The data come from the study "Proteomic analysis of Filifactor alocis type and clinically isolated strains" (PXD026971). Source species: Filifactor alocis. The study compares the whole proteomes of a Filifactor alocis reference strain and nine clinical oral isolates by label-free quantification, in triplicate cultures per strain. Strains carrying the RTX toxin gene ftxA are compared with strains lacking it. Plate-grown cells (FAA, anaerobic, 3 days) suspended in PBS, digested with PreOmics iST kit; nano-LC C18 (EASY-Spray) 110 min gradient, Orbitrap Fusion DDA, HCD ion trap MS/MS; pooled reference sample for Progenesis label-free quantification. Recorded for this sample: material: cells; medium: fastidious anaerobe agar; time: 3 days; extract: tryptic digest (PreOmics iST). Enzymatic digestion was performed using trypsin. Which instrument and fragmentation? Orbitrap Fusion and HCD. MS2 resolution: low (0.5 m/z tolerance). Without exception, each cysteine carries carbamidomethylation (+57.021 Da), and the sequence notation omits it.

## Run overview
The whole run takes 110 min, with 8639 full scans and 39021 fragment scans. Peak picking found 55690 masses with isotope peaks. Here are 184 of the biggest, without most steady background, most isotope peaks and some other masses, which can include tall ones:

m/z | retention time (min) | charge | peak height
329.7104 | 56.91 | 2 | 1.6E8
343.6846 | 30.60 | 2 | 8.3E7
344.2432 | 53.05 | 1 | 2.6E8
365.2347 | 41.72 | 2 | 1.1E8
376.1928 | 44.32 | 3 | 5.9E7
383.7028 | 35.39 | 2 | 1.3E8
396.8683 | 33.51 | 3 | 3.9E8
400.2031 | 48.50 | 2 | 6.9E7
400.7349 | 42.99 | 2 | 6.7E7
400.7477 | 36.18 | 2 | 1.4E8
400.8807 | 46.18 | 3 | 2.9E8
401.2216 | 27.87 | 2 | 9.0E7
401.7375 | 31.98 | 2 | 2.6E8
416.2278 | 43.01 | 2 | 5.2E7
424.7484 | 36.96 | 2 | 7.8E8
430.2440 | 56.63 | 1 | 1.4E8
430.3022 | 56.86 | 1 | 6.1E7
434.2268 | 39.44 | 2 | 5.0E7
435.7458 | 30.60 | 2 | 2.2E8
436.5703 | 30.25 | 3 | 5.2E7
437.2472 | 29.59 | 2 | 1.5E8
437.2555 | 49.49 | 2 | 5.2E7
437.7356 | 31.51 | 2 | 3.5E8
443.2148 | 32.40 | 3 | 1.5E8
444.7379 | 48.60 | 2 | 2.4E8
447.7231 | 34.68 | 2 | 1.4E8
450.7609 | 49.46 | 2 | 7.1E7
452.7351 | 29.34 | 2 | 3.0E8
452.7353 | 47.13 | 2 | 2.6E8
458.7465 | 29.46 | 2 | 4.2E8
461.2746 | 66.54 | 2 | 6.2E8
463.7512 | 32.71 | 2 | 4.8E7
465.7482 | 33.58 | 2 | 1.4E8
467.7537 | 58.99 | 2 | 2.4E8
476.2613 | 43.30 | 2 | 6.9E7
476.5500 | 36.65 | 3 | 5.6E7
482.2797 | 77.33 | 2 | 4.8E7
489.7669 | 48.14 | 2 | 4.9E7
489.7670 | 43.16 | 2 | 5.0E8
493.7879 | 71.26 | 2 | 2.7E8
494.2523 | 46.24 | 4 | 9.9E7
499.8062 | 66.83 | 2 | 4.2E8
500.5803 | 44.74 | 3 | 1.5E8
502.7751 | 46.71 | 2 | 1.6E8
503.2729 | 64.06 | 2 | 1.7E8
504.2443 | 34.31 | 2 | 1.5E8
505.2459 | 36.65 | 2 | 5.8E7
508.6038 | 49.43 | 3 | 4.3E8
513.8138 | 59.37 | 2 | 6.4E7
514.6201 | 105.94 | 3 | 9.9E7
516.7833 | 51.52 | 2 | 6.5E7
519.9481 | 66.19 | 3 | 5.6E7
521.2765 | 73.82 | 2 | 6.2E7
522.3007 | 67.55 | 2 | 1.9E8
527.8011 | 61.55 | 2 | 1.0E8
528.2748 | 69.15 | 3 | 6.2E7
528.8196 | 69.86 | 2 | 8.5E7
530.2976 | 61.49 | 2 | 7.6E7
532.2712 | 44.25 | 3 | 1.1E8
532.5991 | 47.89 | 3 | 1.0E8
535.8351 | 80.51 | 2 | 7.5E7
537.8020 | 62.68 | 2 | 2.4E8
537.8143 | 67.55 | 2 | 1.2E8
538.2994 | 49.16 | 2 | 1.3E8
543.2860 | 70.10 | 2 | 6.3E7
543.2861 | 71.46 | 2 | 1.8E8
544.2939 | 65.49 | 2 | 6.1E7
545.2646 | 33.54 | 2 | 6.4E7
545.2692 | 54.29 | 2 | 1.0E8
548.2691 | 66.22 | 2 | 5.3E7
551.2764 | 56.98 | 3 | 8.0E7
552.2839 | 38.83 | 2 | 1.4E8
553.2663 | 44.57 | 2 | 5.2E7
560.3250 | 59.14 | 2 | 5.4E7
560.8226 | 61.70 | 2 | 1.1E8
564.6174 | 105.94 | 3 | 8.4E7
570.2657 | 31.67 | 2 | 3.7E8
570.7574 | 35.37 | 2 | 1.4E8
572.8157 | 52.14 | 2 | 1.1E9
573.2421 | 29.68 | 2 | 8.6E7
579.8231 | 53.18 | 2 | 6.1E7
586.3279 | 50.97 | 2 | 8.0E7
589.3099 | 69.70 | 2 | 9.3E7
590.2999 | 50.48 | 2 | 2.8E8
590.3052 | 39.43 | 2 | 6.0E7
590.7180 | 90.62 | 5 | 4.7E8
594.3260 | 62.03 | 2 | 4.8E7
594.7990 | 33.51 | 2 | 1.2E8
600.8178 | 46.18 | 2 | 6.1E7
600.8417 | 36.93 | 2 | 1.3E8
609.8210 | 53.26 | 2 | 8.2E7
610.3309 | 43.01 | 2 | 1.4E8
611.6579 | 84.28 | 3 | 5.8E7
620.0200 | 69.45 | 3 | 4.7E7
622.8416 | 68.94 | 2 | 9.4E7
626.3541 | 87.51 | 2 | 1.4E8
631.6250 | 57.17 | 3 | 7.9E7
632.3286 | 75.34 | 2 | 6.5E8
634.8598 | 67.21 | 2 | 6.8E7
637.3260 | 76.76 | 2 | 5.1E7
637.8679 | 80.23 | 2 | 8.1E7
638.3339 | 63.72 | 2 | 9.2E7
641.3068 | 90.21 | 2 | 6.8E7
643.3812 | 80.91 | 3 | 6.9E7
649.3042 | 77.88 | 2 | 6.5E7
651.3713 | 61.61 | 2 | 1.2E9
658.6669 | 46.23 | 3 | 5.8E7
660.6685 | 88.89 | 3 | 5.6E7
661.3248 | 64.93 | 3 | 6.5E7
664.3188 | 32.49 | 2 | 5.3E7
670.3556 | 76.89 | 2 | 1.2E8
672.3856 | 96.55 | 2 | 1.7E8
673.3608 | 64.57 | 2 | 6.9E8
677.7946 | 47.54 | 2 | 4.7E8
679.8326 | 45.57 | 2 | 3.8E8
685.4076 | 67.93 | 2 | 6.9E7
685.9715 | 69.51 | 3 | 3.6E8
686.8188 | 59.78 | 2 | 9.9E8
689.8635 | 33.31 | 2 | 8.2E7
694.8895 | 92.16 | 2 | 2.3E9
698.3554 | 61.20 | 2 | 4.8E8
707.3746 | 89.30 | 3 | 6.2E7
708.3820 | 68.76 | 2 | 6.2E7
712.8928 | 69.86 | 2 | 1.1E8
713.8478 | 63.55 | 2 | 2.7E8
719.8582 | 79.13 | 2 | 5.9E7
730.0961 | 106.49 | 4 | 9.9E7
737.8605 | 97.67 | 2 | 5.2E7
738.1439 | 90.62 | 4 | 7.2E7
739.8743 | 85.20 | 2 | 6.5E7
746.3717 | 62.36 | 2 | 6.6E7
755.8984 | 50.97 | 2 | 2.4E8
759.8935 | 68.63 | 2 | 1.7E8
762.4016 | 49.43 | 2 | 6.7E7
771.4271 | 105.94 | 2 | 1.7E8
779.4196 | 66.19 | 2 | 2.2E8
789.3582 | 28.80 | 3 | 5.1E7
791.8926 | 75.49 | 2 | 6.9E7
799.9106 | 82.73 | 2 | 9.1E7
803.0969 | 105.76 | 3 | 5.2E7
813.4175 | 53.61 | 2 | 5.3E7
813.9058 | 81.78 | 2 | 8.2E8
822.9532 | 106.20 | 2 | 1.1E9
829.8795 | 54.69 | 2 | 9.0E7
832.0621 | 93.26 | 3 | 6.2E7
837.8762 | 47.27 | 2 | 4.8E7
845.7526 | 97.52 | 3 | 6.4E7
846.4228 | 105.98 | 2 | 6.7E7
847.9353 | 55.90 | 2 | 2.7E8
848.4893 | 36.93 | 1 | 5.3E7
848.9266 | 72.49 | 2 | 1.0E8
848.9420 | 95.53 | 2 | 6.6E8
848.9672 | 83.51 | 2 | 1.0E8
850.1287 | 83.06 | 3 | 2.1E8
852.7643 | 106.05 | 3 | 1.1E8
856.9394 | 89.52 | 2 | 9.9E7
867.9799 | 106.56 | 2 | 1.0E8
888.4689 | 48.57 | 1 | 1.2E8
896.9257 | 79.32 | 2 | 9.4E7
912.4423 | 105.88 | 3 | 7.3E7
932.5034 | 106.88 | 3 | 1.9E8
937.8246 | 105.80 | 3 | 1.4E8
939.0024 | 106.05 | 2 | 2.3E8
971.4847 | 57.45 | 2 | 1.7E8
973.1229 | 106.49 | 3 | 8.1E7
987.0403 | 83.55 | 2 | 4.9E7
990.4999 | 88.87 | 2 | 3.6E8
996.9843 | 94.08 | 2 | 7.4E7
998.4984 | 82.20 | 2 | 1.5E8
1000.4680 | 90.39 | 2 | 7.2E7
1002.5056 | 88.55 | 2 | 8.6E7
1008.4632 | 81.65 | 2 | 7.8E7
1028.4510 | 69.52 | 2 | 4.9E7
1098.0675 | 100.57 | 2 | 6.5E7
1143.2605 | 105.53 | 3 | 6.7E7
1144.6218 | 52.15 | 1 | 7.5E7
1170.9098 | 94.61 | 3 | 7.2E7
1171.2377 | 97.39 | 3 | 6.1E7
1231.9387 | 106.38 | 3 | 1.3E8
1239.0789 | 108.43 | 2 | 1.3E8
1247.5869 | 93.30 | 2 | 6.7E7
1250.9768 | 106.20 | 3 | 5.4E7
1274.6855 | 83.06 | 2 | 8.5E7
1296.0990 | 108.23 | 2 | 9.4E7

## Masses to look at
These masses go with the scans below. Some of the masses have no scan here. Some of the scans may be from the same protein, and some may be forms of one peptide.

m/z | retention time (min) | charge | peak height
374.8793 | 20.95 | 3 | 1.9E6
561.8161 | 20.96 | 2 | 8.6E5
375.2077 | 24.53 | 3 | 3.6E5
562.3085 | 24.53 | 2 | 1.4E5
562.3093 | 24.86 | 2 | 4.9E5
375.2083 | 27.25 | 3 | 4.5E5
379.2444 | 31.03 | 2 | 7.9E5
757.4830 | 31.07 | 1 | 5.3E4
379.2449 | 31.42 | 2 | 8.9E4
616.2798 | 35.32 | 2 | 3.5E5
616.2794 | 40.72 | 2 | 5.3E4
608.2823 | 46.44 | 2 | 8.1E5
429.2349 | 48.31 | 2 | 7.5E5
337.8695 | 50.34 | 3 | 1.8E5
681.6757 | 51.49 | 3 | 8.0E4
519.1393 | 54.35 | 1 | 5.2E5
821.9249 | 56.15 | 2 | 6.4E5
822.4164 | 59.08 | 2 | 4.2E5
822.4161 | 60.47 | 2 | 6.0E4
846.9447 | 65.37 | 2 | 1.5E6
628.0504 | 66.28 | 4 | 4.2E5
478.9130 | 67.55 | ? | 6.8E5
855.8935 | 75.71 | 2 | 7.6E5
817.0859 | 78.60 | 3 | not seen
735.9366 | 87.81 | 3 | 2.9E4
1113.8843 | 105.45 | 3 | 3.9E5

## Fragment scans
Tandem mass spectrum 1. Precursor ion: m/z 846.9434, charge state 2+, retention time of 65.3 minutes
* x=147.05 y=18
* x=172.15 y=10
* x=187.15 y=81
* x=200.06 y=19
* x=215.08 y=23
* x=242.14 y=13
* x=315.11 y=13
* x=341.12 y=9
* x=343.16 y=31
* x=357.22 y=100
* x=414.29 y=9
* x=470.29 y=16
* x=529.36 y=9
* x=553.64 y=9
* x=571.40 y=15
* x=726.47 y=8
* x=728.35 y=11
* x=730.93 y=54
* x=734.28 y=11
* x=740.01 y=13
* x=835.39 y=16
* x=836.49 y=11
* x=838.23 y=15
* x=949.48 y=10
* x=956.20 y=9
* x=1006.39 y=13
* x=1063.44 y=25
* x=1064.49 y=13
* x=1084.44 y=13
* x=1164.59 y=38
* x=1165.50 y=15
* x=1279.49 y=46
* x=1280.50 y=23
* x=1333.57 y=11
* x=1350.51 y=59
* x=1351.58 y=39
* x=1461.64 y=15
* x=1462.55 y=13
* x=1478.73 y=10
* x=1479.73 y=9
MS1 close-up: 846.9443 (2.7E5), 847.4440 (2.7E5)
Hits:
#1 TLQADTNNTYTLPLK (99%)
Source protein: Lipoprotein (HMPREF0389_00927, D6GQF2)
Assignments: 147.05 (y1+), 187.15 (a2+), 215.08 (b2+), 242.14 (y2-H2O+), 315.11 (a3+), 343.16 (b3+), 357.22 (y3+), 414.29 (b4+), 470.29 (y4+), 529.36 (b5+), 571.40 (y5+), 730.93 (y13-H2O++), 734.28 (y6+), 740.01 (y13++), 835.39 (y7+), 836.49 (y7+ iso1), 949.48 (y8+), 1063.44 (y9+), 1064.49 (y9+ iso1), 1164.59 (y10+), 1165.50 (y10+ iso1), 1279.49 (y11+), 1280.50 (y11+ iso1), 1333.57 (y12-NH3+), 1350.51 (y12+), 1351.58 (y12+ iso1), 1461.64 (y13-NH3+), 1462.55 (y13-NH3+ iso1), 1478.73 (y13+), 1479.73 (y13+ iso1)

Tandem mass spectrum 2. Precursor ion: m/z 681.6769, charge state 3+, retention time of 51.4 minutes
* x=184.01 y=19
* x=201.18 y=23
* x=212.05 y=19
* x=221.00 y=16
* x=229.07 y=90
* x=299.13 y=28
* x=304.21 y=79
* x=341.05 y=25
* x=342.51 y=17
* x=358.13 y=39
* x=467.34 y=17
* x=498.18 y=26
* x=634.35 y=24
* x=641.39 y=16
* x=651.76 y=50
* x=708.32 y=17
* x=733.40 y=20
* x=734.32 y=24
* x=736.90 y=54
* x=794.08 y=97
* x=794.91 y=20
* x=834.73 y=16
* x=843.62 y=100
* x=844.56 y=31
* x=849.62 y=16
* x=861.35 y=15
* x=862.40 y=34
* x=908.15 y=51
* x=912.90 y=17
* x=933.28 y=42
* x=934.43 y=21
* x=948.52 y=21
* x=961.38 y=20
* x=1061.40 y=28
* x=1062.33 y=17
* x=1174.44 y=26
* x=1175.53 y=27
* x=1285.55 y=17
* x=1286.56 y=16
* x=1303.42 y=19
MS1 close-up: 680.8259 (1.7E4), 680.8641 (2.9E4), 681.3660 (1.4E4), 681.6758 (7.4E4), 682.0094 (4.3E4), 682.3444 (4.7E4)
Hits:
#1 NNEVNGIQLQAEVSKDER (99%)
Source protein: Lipoprotein (HMPREF0389_00927, D6GQF2)
Assignments: 201.18 (a2+ or y3-H2O++), 212.05 (b2-NH3+), 229.07 (b2+), 304.21 (y2+), 341.05 (b3-NH3+), 358.13 (b3+), 467.34 (y8++), 634.35 (y5+), 651.76 (y11++), 708.32 (y12++), 733.40 (y6+), 736.90 (y13++), 794.08 (y14++), 843.62 (y15++), 861.35 (b16-H2O++), 862.40 (y7+), 908.15 (y16++), 933.28 (y8+), 934.43 (y8+ iso1), 1061.40 (y9+), 1062.33 (y9+ iso1), 1174.44 (y10+), 1285.55 (y11-NH3+), 1286.56 (y11-NH3+ iso1)

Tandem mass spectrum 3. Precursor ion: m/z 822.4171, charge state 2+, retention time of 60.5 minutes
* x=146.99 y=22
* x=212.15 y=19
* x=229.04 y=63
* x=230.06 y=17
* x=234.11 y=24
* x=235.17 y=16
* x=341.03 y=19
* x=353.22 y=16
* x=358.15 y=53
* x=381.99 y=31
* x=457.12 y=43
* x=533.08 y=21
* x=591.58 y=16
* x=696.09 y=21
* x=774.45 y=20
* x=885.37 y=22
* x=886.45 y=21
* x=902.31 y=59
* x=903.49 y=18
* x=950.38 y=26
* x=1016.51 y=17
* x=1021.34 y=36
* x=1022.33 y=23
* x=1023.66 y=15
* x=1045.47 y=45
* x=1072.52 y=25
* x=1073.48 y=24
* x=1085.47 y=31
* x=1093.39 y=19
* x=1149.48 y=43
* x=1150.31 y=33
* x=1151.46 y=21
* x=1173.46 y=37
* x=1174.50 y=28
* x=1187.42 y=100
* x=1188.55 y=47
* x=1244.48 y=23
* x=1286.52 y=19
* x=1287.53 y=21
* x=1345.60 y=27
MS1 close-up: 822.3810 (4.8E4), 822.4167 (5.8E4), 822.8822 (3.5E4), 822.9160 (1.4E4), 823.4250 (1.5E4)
Hits:
#1 NNEVN[Deamidated]GIQLQAEVSK (55%)
#2 NNEVNGIQ[Deamidated]LQAEVSK (35%)
#3 NNEVNGIQLQ[Deamidated]AEVSK (5%)
The fragments leave the site open.
Source protein: Lipoprotein (HMPREF0389_00927, D6GQF2)
Assignments (best match): 146.99 (y1+), 229.04 (b2+), 234.11 (y2+), 341.03 (b3-NH3+), 358.15 (b3+), 457.12 (b4+), 533.08 (y5+), 774.45 (y7+), 885.37 (y8-NH3+), 902.31 (y8+), 903.49 (y8+ iso1), 1072.52 (y10+), 1093.39 (b10-H2O+), 1187.42 (y11+), 1188.55 (y11+ iso1), 1286.52 (y12+)

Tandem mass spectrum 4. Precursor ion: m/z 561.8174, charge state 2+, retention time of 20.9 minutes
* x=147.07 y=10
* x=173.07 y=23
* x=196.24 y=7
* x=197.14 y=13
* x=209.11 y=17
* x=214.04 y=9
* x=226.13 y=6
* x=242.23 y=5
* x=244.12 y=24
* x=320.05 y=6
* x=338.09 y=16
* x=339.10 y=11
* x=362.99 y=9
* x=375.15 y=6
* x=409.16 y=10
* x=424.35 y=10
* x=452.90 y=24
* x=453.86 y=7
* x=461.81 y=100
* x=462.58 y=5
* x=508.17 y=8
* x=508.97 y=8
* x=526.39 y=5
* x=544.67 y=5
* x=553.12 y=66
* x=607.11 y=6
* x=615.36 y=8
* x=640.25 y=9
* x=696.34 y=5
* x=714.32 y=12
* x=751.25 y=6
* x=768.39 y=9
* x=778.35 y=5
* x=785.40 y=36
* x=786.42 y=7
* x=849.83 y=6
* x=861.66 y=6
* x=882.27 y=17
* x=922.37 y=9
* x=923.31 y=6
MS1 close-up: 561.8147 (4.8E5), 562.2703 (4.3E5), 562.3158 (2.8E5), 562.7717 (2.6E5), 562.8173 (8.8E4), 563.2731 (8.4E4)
Hits:
#1 TVHAVVNGTPK (99%)
Source protein: Large ribosomal subunit protein bL28 (rpmB, D6GR09)
Assignments: 147.07 (y1+), 173.07 (a2+), 226.13 (y2-H2O+), 244.12 (y2+), 320.05 (b3-H2O+), 338.09 (b3+), 409.16 (b4+), 452.90 (y9-H2O++), 461.81 (y9++), 508.17 (b5+), 553.12 (precursor-H2O++), 615.36 (y6+), 696.34 (y7-H2O+), 714.32 (y7+), 768.39 (y8-NH3+), 778.35 (b8+), 785.40 (y8+), 786.42 (y8+ iso1), 922.37 (y9+), 923.31 (y9+ iso1)

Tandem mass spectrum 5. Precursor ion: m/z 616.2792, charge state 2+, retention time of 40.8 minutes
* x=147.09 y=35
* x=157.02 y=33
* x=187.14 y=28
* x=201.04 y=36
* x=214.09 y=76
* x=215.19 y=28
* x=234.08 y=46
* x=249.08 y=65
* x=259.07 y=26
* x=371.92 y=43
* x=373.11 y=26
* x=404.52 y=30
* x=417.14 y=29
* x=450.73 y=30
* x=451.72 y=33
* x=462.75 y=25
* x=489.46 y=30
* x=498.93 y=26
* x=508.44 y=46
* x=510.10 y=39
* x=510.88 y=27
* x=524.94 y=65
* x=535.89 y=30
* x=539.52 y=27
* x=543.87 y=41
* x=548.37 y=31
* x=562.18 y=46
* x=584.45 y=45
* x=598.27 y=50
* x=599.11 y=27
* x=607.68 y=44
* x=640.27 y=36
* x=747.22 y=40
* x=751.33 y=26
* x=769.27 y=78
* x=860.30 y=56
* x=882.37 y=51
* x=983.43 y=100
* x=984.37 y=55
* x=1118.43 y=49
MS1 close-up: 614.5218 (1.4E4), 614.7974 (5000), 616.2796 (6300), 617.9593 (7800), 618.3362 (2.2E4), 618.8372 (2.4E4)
Hits:
#1 TM[Oxidation]TLEDYQSK (99%)
Source protein: Lipoprotein (HMPREF0389_00927, D6GQF2)
Assignments: 147.09 (y1+), 234.08 (y2+), 249.08 (b2+), 640.27 (y5+), 751.33 (y6-H2O+), 769.27 (y6+), 882.37 (y7+), 983.43 (y8+), 984.37 (y8+ iso1)

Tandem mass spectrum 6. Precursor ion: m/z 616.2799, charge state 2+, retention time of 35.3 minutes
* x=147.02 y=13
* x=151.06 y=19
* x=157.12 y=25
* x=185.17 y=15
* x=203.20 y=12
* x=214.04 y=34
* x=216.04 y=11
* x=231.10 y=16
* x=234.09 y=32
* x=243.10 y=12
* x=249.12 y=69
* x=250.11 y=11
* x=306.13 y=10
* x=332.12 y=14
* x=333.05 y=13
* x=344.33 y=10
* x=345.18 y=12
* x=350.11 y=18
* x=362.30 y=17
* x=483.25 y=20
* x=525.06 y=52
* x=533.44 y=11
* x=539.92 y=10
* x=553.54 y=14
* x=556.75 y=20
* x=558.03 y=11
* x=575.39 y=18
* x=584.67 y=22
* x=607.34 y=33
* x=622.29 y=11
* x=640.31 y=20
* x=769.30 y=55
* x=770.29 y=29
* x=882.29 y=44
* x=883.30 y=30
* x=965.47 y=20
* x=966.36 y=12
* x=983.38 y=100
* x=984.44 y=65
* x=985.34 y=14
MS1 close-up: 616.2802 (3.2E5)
The same precursor as scan 5, but 6 min earlier. The peaks in common include that scan's b2+, y1+, y2+, y5+, y6+, y7+ and y8+.
Hits:
#1 TM[Oxidation]TLEDYQSK (99%)
Source protein: Lipoprotein (HMPREF0389_00927, D6GQF2)
Assignments: 147.02 (y1+), 216.04 (y2-H2O+), 231.10 (b2-H2O+), 234.09 (y2+), 249.12 (b2+), 332.12 (b3-H2O+), 345.18 (y3-NH3+), 350.11 (b3+), 362.30 (y3+), 525.06 (y4+), 607.34 (precursor-H2O++), 622.29 (y5-H2O+), 640.31 (y5+), 769.30 (y6+), 770.29 (y6+ iso1), 882.29 (y7+), 883.30 (y7+ iso1), 965.47 (y8-H2O+), 966.36 (y8-H2O+ iso1), 983.38 (y8+), 984.44 (y8+ iso1)

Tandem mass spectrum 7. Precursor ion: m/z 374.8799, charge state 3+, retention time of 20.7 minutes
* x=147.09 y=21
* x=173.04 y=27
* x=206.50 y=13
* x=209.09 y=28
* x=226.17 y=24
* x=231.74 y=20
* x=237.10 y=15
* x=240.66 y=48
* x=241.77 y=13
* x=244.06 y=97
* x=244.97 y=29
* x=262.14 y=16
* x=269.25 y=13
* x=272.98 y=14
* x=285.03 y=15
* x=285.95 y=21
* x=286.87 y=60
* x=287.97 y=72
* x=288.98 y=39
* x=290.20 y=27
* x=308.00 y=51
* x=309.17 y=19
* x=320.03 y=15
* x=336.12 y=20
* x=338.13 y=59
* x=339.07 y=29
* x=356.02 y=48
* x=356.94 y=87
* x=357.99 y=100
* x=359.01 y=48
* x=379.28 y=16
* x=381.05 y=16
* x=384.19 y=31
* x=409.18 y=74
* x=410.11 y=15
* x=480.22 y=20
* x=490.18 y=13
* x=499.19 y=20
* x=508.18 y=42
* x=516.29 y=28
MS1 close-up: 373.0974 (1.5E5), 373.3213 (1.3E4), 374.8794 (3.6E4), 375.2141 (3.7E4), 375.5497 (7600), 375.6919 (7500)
Same neutral mass as scan 4, at another charge and at about the same time. Shared peaks include scan 4's b3+, b4+, b5+, y1+ and y2+.
Hits:
#1 TVHAVVNGTPK (99%)
Source protein: Large ribosomal subunit protein bL28 (rpmB, D6GR09)
Assignments: 147.09 (y1+), 173.04 (y3++ or a2+), 244.06 (y2+), 308.00 (y6++), 338.13 (b3+), 357.99 (y7++), 409.18 (b4+), 410.11 (b4+ iso1), 508.18 (b5+), 516.29 (y5+)

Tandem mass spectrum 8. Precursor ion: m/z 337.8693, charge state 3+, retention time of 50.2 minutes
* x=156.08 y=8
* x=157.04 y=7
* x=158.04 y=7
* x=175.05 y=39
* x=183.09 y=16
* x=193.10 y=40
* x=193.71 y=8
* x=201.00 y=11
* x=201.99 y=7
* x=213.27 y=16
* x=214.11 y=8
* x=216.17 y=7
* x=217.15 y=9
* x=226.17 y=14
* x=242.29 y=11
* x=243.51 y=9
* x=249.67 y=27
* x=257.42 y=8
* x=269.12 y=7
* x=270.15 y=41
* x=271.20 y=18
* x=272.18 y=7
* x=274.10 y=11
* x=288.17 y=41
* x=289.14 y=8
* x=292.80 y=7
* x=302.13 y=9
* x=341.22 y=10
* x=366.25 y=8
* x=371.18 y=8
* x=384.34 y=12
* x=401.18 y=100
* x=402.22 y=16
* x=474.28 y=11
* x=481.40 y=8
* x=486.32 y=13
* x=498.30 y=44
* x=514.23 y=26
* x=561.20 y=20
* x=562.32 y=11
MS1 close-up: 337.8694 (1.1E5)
Hits:
#1 DERIPIIR (98%)
Source protein: Lipoprotein (HMPREF0389_00927, D6GQF2)
Assignments: 158.04 (y1-NH3+), 175.05 (y1+), 217.15 (a2+), 249.67 (y4++), 270.15 (y2-H2O+), 288.17 (y2+), 384.34 (y6++), 401.18 (b3+ or y3+), 498.30 (y4+), 514.23 (b4+)

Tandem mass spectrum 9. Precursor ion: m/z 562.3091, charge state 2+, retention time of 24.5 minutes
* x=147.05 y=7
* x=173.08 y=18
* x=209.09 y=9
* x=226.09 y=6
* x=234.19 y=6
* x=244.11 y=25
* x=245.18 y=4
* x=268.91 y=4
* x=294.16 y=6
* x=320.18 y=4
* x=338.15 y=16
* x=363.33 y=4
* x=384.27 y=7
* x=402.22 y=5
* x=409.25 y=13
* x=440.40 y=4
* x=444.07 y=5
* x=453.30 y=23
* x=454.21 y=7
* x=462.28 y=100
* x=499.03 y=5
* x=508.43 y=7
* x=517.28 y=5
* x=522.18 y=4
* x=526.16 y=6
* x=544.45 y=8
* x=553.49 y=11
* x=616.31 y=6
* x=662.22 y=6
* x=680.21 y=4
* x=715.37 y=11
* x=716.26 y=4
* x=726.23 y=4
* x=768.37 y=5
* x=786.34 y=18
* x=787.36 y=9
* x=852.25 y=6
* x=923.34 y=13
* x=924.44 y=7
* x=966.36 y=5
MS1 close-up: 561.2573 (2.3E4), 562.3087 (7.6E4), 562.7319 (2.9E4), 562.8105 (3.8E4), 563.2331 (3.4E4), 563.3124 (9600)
Relative to scan 4, the neutral mass is about 0.98 Da heavier. Recurring here: scan 4's b3+, b4+, y1+, y2+ and y9++.
Hits:
#1 TVHAVVN[Deamidated]GTPK (99%)
Source protein: Large ribosomal subunit protein bL28 (rpmB, D6GR09)
Assignments: 147.05 (y1+), 173.08 (a2+), 226.09 (y2-H2O+), 244.11 (y2+), 320.18 (b3-H2O+), 338.15 (b3+), 384.27 (y4-H2O+), 402.22 (y4+), 409.25 (b4+), 453.30 (y9-H2O++), 462.28 (y9++), 517.28 (y5+), 553.49 (precursor-H2O++), 616.31 (y6+), 715.37 (y7+), 716.26 (y7+ iso1), 768.37 (y8-H2O+), 786.34 (y8+), 787.36 (y8+ iso1), 923.34 (y9+), 924.44 (y9+ iso1)

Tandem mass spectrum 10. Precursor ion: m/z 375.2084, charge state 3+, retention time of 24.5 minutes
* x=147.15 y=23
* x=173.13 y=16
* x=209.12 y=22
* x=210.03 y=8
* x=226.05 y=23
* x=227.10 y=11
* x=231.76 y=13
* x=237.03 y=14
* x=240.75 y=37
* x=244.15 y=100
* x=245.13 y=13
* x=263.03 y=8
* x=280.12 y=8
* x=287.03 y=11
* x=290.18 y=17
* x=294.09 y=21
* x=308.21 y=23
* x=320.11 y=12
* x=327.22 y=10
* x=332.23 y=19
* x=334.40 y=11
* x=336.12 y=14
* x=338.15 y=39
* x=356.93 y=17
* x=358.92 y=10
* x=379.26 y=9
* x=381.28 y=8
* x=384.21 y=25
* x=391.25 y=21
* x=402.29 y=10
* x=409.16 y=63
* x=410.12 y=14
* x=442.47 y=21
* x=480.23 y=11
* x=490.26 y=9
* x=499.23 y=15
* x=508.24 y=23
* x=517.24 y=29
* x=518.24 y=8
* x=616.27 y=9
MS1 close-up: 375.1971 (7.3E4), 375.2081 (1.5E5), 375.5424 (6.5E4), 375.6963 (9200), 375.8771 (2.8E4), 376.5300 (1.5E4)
Same neutral mass as scan 9, at another charge and at about the same time. The peaks in common include scan 9's b3+, b4+, y1+, y2+, y4+, y5+ and y6+.
Hits:
#1 TVHAVVN[Deamidated]GTPK (99%)
Source protein: Large ribosomal subunit protein bL28 (rpmB, D6GR09)
Assignments: 147.15 (y1+), 173.13 (a2+ or y3++), 244.15 (y2+), 320.11 (b3-H2O+), 327.22 (y3-H2O+), 338.15 (b3+), 384.21 (y4-H2O+), 402.29 (y4+), 409.16 (b4+), 410.12 (b4+ iso1), 490.26 (b5-H2O+), 508.24 (b5+), 517.24 (y5+), 518.24 (y5+ iso1), 616.27 (y6+)

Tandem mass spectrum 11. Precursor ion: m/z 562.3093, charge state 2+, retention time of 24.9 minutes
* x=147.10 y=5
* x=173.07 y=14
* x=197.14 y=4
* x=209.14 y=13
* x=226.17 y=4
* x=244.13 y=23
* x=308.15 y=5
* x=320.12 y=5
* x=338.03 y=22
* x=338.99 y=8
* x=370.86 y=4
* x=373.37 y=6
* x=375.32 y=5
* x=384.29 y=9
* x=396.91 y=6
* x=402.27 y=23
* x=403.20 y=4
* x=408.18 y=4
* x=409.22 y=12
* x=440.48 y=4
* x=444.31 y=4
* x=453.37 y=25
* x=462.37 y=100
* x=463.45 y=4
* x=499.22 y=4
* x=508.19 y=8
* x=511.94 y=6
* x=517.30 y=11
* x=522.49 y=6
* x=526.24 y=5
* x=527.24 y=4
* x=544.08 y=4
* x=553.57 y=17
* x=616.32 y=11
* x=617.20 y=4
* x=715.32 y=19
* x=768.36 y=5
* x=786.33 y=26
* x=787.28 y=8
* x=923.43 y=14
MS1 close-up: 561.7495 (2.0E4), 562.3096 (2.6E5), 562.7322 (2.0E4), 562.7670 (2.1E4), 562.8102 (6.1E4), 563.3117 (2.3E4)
The same precursor as scan 9 and at about the same time. Recurring here: scan 9's y2+, y4+, y5+, y6+, y7+, y8+, y9+ and y9++.
Hits:
#1 TVHAVVN[Deamidated]GTPK (98%)
Source protein: Large ribosomal subunit protein bL28 (rpmB, D6GR09)
Assignments: 147.10 (y1+), 173.07 (a2+), 226.17 (y2-H2O+), 244.13 (y2+), 320.12 (b3-H2O+), 338.03 (b3+), 402.27 (y4+), 403.20 (y4+ iso1), 409.22 (b4+), 453.37 (y9-H2O++), 462.37 (y9++), 499.22 (y5-H2O+), 508.19 (b5+), 511.94 (y10++), 517.30 (y5+), 553.57 (precursor-H2O++), 616.32 (y6+), 617.20 (y6+ iso1), 715.32 (y7+), 768.36 (y8-H2O+), 786.33 (y8+), 787.28 (y8+ iso1), 923.43 (y9+)

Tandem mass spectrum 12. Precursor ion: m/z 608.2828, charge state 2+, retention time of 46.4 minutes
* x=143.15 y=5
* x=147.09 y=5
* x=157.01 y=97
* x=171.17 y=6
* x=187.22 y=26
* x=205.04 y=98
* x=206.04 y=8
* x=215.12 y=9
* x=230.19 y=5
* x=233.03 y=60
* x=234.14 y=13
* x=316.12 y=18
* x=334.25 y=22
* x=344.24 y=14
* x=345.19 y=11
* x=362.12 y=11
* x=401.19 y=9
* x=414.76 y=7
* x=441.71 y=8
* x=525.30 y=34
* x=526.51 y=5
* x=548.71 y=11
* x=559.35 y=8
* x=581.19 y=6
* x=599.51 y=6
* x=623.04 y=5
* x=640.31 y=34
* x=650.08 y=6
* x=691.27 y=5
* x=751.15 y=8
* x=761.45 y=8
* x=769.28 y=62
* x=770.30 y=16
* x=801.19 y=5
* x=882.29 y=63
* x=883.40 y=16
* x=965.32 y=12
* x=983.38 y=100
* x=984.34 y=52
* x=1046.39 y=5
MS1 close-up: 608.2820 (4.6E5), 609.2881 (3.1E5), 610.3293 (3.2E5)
Relative to scan 5, the neutral mass is about 15.99 Da lighter. Recurring here: scan 5's y1+, y5+, y6+, y7+ and y8+. Shifted by that mass: scan 5's b2+ to 233.03.
Hits:
#1 TMTLEDYQSK (99%)
Source protein: Lipoprotein (HMPREF0389_00927, D6GQF2)
Assignments: 147.09 (y1+), 205.04 (a2+), 215.12 (b2-H2O+), 233.03 (b2+), 316.12 (b3-H2O+), 334.25 (b3+), 344.24 (y3-H2O+), 362.12 (y3+), 441.71 (y7++), 525.30 (y4+), 548.71 (y9-H2O++), 599.51 (precursor-H2O++), 640.31 (y5+), 691.27 (b6+), 751.15 (y6-H2O+), 769.28 (y6+), 770.30 (y6+ iso1), 882.29 (y7+), 883.40 (y7+ iso1), 965.32 (b8-NH3+ or y8-H2O+), 983.38 (y8+), 984.34 (y8+ iso1)

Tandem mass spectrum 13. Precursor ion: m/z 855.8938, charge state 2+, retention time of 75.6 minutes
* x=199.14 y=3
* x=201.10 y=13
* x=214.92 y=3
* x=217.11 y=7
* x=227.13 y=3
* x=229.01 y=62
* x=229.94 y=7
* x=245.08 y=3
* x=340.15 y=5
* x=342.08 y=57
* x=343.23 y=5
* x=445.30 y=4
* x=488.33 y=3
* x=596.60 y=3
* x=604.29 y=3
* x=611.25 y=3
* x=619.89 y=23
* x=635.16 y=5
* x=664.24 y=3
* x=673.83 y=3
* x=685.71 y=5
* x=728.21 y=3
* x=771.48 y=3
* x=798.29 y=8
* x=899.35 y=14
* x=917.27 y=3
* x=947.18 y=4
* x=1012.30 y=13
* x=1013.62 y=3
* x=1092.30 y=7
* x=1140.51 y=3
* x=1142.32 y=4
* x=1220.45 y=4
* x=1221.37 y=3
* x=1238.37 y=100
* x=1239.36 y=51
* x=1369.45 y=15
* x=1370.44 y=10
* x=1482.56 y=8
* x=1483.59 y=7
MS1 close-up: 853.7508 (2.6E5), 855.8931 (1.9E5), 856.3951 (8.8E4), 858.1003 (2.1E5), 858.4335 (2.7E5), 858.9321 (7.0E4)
Hits:
#1 VEIMPELTYEDEDK (99%)
Source protein: Lipoprotein (HMPREF0389_00927, D6GQF2)
Assignments: 201.10 (a2+), 229.01 (b2+), 245.08 (y2-NH3+), 342.08 (b3+), 445.30 (a4+), 619.89 (y10++), 635.16 (y5+), 685.71 (y11++), 798.29 (y6+), 899.35 (y7+), 1012.30 (y8+), 1220.45 (y10-H2O+), 1238.37 (y10+), 1239.36 (y10+ iso1), 1369.45 (y11+), 1370.44 (y11+ iso1), 1482.56 (y12+), 1483.59 (y12+ iso1)

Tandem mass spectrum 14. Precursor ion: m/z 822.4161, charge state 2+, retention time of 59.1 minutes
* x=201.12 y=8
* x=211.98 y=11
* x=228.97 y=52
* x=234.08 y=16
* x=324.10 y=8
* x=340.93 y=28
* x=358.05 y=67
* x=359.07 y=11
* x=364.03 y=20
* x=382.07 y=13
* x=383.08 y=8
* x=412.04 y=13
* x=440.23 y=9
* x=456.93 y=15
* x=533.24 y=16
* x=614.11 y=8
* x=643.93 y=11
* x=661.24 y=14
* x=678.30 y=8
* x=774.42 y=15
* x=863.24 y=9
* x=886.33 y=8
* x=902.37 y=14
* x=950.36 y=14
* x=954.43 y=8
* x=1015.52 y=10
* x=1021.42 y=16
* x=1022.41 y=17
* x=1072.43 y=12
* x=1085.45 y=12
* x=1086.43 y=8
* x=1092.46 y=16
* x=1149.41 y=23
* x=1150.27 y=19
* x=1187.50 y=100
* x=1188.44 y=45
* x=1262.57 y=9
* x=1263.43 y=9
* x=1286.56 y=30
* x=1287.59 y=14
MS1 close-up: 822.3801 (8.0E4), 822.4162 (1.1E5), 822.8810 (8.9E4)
Relative to scan 2, the neutral mass is about 399.19 Da lighter. The peaks in common include that scan's b2+ and b3+. Shifted by that mass, divided by the ion's charge: that scan's y15++ to 643.93 (y12++ here).
Hits:
#1 NNEVN[Deamidated]GIQLQAEVSK (99%)
Source protein: Lipoprotein (HMPREF0389_00927, D6GQF2)
Assignments: 201.12 (a2+), 211.98 (b2-NH3+), 228.97 (b2+), 234.08 (y2+), 340.93 (b3-NH3+), 358.05 (b3+), 359.07 (b3+ iso1), 533.24 (y5+), 643.93 (y12++), 661.24 (y6+), 774.42 (y7+), 902.37 (y8+), 1015.52 (y9+), 1072.43 (y10+), 1187.50 (y11+), 1188.44 (y11+ iso1), 1286.56 (y12+), 1287.59 (y12+ iso1)

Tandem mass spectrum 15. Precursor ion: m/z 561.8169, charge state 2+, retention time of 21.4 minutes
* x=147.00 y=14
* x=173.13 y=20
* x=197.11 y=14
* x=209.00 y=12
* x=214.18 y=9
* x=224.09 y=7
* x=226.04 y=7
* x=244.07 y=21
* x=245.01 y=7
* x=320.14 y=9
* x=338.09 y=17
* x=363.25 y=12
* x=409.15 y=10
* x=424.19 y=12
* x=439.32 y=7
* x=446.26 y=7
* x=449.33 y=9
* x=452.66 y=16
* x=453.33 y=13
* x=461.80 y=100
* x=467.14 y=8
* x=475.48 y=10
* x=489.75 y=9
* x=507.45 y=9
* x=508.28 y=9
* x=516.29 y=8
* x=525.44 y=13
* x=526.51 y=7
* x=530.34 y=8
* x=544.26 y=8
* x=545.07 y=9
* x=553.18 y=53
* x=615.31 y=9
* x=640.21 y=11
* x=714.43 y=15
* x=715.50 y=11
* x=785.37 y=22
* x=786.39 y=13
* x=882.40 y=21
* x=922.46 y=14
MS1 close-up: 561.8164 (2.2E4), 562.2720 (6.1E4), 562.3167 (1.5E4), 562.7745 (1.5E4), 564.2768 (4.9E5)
Same precursor as scan 4. Shared peaks include that scan's b4+, y1+, y2+, y6+, y7+, y8+, y9+ and y9++.
Hits:
#1 TVHAVVNGTPK (99%)
Source protein: Large ribosomal subunit protein bL28 (rpmB, D6GR09)
Assignments: 147.00 (y1+), 173.13 (a2+), 226.04 (y2-H2O+), 244.07 (y2+), 320.14 (b3-H2O+), 338.09 (b3+), 409.15 (b4+), 461.80 (y9++), 516.29 (y5+), 553.18 (precursor-H2O++), 615.31 (y6+), 714.43 (y7+), 785.37 (y8+), 786.39 (y8+ iso1), 922.46 (y9+)

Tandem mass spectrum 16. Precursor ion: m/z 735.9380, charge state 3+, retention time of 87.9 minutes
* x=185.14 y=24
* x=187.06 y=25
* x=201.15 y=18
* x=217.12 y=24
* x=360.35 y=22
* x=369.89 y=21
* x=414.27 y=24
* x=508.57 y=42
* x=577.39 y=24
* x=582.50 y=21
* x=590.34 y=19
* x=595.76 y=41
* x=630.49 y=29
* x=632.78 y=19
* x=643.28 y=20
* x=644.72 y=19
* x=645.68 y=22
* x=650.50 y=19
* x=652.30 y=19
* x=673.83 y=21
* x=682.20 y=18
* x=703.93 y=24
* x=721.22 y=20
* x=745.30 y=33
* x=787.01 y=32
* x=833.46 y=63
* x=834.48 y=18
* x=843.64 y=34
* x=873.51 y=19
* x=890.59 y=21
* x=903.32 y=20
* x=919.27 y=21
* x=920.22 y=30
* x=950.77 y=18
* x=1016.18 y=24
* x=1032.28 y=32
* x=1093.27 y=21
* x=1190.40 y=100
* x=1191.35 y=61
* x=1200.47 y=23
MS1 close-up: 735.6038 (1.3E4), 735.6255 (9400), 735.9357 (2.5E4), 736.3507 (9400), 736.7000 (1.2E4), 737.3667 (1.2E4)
Hits: unknown

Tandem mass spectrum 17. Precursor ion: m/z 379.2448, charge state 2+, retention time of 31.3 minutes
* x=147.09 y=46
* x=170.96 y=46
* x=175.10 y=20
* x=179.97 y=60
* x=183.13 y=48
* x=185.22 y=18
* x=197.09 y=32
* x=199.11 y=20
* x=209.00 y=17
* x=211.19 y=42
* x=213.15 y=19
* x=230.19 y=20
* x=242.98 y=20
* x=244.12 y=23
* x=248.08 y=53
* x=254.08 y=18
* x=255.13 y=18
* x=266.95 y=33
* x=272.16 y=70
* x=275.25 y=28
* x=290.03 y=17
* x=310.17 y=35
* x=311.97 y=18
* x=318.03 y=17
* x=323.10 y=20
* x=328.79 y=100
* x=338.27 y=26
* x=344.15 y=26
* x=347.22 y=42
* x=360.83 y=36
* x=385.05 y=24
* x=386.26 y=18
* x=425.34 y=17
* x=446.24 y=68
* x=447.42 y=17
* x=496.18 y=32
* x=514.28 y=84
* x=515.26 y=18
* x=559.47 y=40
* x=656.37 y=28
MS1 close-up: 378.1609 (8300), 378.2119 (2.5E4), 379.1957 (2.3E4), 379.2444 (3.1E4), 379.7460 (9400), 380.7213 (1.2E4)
Hits:
#1 TPIVVTK (99%)
Source protein: Lipoprotein (HMPREF0389_00927, D6GQF2)
Assignments: 147.09 (y1+), 170.96 (a2+), 199.11 (b2+), 248.08 (y2+), 328.79 (y6++), 347.22 (y3+), 446.24 (y4+), 447.42 (y4+ iso1), 559.47 (y5+), 656.37 (y6+)

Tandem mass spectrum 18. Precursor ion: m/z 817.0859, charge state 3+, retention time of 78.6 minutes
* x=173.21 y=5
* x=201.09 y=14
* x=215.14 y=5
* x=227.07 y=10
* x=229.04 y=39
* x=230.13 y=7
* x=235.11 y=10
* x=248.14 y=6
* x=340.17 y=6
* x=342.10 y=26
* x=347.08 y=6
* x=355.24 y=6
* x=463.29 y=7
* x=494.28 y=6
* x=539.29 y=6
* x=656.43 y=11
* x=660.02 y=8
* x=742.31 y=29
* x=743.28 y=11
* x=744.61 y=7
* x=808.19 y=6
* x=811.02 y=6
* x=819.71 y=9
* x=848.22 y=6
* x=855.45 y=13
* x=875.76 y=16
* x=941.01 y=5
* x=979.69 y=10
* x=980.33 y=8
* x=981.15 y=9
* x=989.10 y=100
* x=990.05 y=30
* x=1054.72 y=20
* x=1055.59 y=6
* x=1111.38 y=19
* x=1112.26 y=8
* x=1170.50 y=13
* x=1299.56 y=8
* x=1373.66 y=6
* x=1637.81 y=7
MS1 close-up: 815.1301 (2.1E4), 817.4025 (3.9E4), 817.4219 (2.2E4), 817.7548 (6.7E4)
Relative to scan 13, this peptide measures about 738.46 Da heavier. The peaks in common include that scan's b2+ and b3+. Moved by the same mass, divided by the ion's charge: scan 13's y5+ to 1373.66 (y12+ here), y7+ to 1637.81 (y14+ here), y10++ to 989.10 (y17++ here), y11++ to 1054.72 (y18++ here).
Hits:
#1 VEIMPELTYEDEDKTPIVVTK (90%)
Source protein: Lipoprotein (HMPREF0389_00927, D6GQF2)
Assignments: 201.09 (a2+), 229.04 (b2+), 248.14 (y2+), 342.10 (b3+), 347.08 (y3+), 656.43 (y6+), 660.02 (y17+++), 819.71 (y14++), 875.76 (y15++), 980.33 (y17-H2O++ or y17-NH3++), 989.10 (y17++), 1054.72 (y18++), 1111.38 (y19++), 1373.66 (y12+), 1637.81 (y14+)

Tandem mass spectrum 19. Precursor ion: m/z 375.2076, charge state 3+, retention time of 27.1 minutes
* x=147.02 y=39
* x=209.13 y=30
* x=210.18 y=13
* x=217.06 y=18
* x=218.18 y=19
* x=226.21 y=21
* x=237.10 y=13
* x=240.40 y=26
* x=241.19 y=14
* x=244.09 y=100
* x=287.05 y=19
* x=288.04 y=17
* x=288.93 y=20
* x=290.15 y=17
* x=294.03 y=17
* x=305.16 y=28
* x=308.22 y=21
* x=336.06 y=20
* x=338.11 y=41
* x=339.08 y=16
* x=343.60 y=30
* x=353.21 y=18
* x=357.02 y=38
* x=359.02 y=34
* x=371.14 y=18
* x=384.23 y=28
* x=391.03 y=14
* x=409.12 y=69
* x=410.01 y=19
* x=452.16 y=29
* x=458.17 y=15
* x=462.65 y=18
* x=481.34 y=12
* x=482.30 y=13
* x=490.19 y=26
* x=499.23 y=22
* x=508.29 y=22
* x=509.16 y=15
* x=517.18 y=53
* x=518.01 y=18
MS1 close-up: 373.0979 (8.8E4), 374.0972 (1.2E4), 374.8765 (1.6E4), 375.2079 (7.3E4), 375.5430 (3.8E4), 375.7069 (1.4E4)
The same precursor as scan 10, but 3 min later. Shared peaks include scan 10's b3+, b4+, b5+, y1+, y2+ and y5+.
Hits:
#1 TVHAVVN[Deamidated]GTPK (95%)
Source protein: Large ribosomal subunit protein bL28 (rpmB, D6GR09)
Assignments: 147.02 (y1+), 244.09 (y2+), 338.11 (b3+), 409.12 (b4+), 410.01 (b4+ iso1), 490.19 (b5-H2O+), 508.29 (b5+), 517.18 (y5+), 518.01 (y5+ iso1)

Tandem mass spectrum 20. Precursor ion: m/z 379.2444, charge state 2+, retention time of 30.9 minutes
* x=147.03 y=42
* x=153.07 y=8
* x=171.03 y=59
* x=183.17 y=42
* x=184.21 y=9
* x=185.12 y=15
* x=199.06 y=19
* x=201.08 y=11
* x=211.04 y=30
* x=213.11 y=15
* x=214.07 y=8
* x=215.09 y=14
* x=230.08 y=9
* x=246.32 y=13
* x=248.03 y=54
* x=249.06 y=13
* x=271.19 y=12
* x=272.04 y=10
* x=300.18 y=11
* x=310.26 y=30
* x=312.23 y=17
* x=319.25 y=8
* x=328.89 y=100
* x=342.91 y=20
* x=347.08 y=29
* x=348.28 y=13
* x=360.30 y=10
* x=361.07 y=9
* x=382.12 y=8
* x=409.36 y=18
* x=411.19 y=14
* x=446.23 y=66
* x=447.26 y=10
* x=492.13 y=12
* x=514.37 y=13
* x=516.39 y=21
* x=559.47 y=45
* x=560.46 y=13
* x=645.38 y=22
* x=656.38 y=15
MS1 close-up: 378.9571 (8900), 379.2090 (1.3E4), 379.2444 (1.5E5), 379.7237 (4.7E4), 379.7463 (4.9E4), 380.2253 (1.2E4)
Same precursor as scan 17 and at about the same time. Shared peaks include that scan's b2+, y1+, y2+, y3+, y4+, y5+, y6+ and y6++.
Hits:
#1 TPIVVTK (99%)
Source protein: Lipoprotein (HMPREF0389_00927, D6GQF2)
Assignments: 147.03 (y1+), 171.03 (a2+), 199.06 (b2+), 230.08 (y2-H2O+), 248.03 (y2+), 312.23 (b3+), 328.89 (y6++), 347.08 (y3+), 411.19 (b4+), 446.23 (y4+), 447.26 (y4+ iso1), 559.47 (y5+), 560.46 (y5+ iso1), 656.38 (y6+)

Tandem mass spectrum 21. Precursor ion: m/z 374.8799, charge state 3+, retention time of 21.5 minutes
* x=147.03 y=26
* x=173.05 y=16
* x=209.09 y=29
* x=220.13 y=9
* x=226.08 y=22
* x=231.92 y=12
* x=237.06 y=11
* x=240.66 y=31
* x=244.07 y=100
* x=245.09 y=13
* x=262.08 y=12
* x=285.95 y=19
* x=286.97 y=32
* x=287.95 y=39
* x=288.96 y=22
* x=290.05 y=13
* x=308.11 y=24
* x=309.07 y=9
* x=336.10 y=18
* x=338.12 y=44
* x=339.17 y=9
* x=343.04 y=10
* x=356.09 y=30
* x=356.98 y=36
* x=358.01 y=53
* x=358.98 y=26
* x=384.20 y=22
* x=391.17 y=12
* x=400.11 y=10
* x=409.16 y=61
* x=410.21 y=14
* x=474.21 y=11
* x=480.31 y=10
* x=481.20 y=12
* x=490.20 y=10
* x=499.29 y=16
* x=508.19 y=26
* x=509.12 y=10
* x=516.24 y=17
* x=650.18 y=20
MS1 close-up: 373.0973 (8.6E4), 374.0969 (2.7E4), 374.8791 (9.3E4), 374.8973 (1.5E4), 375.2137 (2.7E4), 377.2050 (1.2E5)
The same precursor as scan 7. Recurring here: that scan's b3+, b4+, b5+, y1+, y2+, y5+ and y7++.
Hits:
#1 TVHAVVNGTPK (99%)
Source protein: Large ribosomal subunit protein bL28 (rpmB, D6GR09)
Assignments: 147.03 (y1+), 173.05 (a2+ or y3++), 226.08 (y2-H2O+), 244.07 (y2+), 338.12 (b3+), 358.01 (y7++), 384.20 (y4-H2O+ or y8-H2O++), 391.17 (b4-H2O+), 409.16 (b4+), 410.21 (b4+ iso1), 490.20 (b5-H2O+), 508.19 (b5+), 509.12 (b5+ iso1), 516.24 (y5+)

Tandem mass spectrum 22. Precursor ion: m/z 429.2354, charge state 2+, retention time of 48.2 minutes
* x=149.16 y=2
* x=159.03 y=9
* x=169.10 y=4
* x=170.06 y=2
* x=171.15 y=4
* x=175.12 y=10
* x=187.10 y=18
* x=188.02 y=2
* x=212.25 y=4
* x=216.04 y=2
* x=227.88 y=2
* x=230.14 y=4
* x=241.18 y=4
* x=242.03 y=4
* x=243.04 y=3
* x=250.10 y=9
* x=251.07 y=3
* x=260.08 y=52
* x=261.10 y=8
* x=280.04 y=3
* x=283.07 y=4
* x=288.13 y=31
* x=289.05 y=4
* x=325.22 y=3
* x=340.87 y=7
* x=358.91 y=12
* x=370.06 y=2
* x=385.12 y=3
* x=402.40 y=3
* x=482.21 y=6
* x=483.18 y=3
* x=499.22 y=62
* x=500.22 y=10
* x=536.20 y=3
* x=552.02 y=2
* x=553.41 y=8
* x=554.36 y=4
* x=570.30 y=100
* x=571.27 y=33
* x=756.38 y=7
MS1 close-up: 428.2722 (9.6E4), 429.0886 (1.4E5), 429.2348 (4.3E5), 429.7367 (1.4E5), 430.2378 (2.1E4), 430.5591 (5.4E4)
Hits:
#1 TWAPNLR (99%)
Source protein: Large ribosomal subunit protein bL28 (rpmB, D6GR09)
Assignments: 159.03 (Imm-W), 175.12 (y1+), 250.10 (y4++), 260.08 (a2+), 288.13 (y2+ or b2+), 385.12 (y3-NH3+), 482.21 (y4-NH3+), 499.22 (y4+), 500.22 (y4+ iso1), 570.30 (y5+), 571.27 (y5+ iso1), 756.38 (y6+)

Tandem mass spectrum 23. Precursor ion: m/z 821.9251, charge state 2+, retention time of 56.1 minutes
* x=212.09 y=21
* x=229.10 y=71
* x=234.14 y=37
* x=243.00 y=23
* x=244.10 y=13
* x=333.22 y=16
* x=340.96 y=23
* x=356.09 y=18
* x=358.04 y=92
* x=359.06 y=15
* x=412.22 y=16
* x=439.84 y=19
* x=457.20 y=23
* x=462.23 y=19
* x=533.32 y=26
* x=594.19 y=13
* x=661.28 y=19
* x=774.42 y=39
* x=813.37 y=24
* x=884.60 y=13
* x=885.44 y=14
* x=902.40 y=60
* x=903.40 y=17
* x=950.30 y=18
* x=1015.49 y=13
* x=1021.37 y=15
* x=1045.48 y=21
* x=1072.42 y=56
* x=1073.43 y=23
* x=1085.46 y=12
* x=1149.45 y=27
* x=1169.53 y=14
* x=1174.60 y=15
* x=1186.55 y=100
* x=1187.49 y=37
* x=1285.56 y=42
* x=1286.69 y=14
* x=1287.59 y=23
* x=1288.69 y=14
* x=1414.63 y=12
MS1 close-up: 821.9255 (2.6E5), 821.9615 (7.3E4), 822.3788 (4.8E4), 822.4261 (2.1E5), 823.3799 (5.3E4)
Relative to scan 14, the neutral mass is about 0.98 Da lighter. The peaks in common include that scan's b3+, y2+, y5+, y6+, y7+, y8+, y9+ and y10+.
Hits:
#1 NNEVNGIQLQAEVSK (99%)
Source protein: Lipoprotein (HMPREF0389_00927, D6GQF2)
Assignments: 212.09 (b2-NH3+), 229.10 (b2+), 234.14 (y2+), 333.22 (y3+), 340.96 (b3-NH3+), 358.04 (b3+), 359.06 (b3+ iso1), 457.20 (b4+), 462.23 (y4+), 533.32 (y5+), 661.28 (y6+), 774.42 (y7+), 885.44 (y8-NH3+), 902.40 (y8+), 903.40 (y8+ iso1), 1015.49 (y9+), 1072.42 (y10+), 1073.43 (y10+ iso1), 1169.53 (y11-NH3+), 1186.55 (y11+), 1187.49 (y11+ iso1), 1285.56 (y12+), 1286.69 (y12+ iso1), 1414.63 (y13+)

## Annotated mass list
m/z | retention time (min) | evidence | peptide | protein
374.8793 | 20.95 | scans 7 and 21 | TVHAVVNGTPK | rpmB
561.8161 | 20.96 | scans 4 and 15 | TVHAVVNGTPK | rpmB
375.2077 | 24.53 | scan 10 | TVHAVVN[Deamidated]GTPK | rpmB
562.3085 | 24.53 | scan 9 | TVHAVVN[Deamidated]GTPK | rpmB
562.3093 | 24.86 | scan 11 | TVHAVVN[Deamidated]GTPK | rpmB
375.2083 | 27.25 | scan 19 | TVHAVVN[Deamidated]GTPK | rpmB
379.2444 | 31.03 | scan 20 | TPIVVTK | Lipoprotein (D6GQF2)
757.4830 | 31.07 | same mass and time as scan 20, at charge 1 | TPIVVTK | Lipoprotein (D6GQF2)
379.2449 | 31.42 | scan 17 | TPIVVTK | Lipoprotein (D6GQF2)
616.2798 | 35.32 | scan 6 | TM[Oxidation]TLEDYQSK | Lipoprotein (D6GQF2)
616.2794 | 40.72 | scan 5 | TM[Oxidation]TLEDYQSK | Lipoprotein (D6GQF2)
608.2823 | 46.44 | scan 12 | TMTLEDYQSK | Lipoprotein (D6GQF2)
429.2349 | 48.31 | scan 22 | TWAPNLR | rpmB
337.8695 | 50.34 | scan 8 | DERIPIIR | Lipoprotein (D6GQF2)
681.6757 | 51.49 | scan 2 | NNEVNGIQLQAEVSKDER | Lipoprotein (D6GQF2)
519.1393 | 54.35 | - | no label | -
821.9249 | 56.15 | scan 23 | NNEVNGIQLQAEVSK | Lipoprotein (D6GQF2)
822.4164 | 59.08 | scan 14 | NNEVN[Deamidated]GIQLQAEVSK | Lipoprotein (D6GQF2)
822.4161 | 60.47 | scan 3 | NNEVN[Deamidated]GIQLQAEVSK (site uncertain) | Lipoprotein (D6GQF2)
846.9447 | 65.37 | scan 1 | TLQADTNNTYTLPLK | Lipoprotein (D6GQF2)
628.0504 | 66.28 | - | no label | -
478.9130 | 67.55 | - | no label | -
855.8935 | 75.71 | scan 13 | VEIMPELTYEDEDK | Lipoprotein (D6GQF2)
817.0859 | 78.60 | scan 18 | VEIMPELTYEDEDKTPIVVTK | Lipoprotein (D6GQF2)
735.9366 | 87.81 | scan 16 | no label | -
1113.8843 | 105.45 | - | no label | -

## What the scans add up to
- Scans 1, 2, 3, 5, 6, 8, 12, 13, 14, 17, 18, 20 and 23: 8 peptides of Lipoprotein (HMPREF0389_00927, D6GQF2). These scans cover residues 34-66 and 116-151 of its 210 residues.
- Scans 4, 7, 9, 10, 11, 15, 19, 21 and 22: 2 peptides of Large ribosomal subunit protein bL28 (rpmB, D6GR09). These scans cover residues 28-45 of its 62 residues.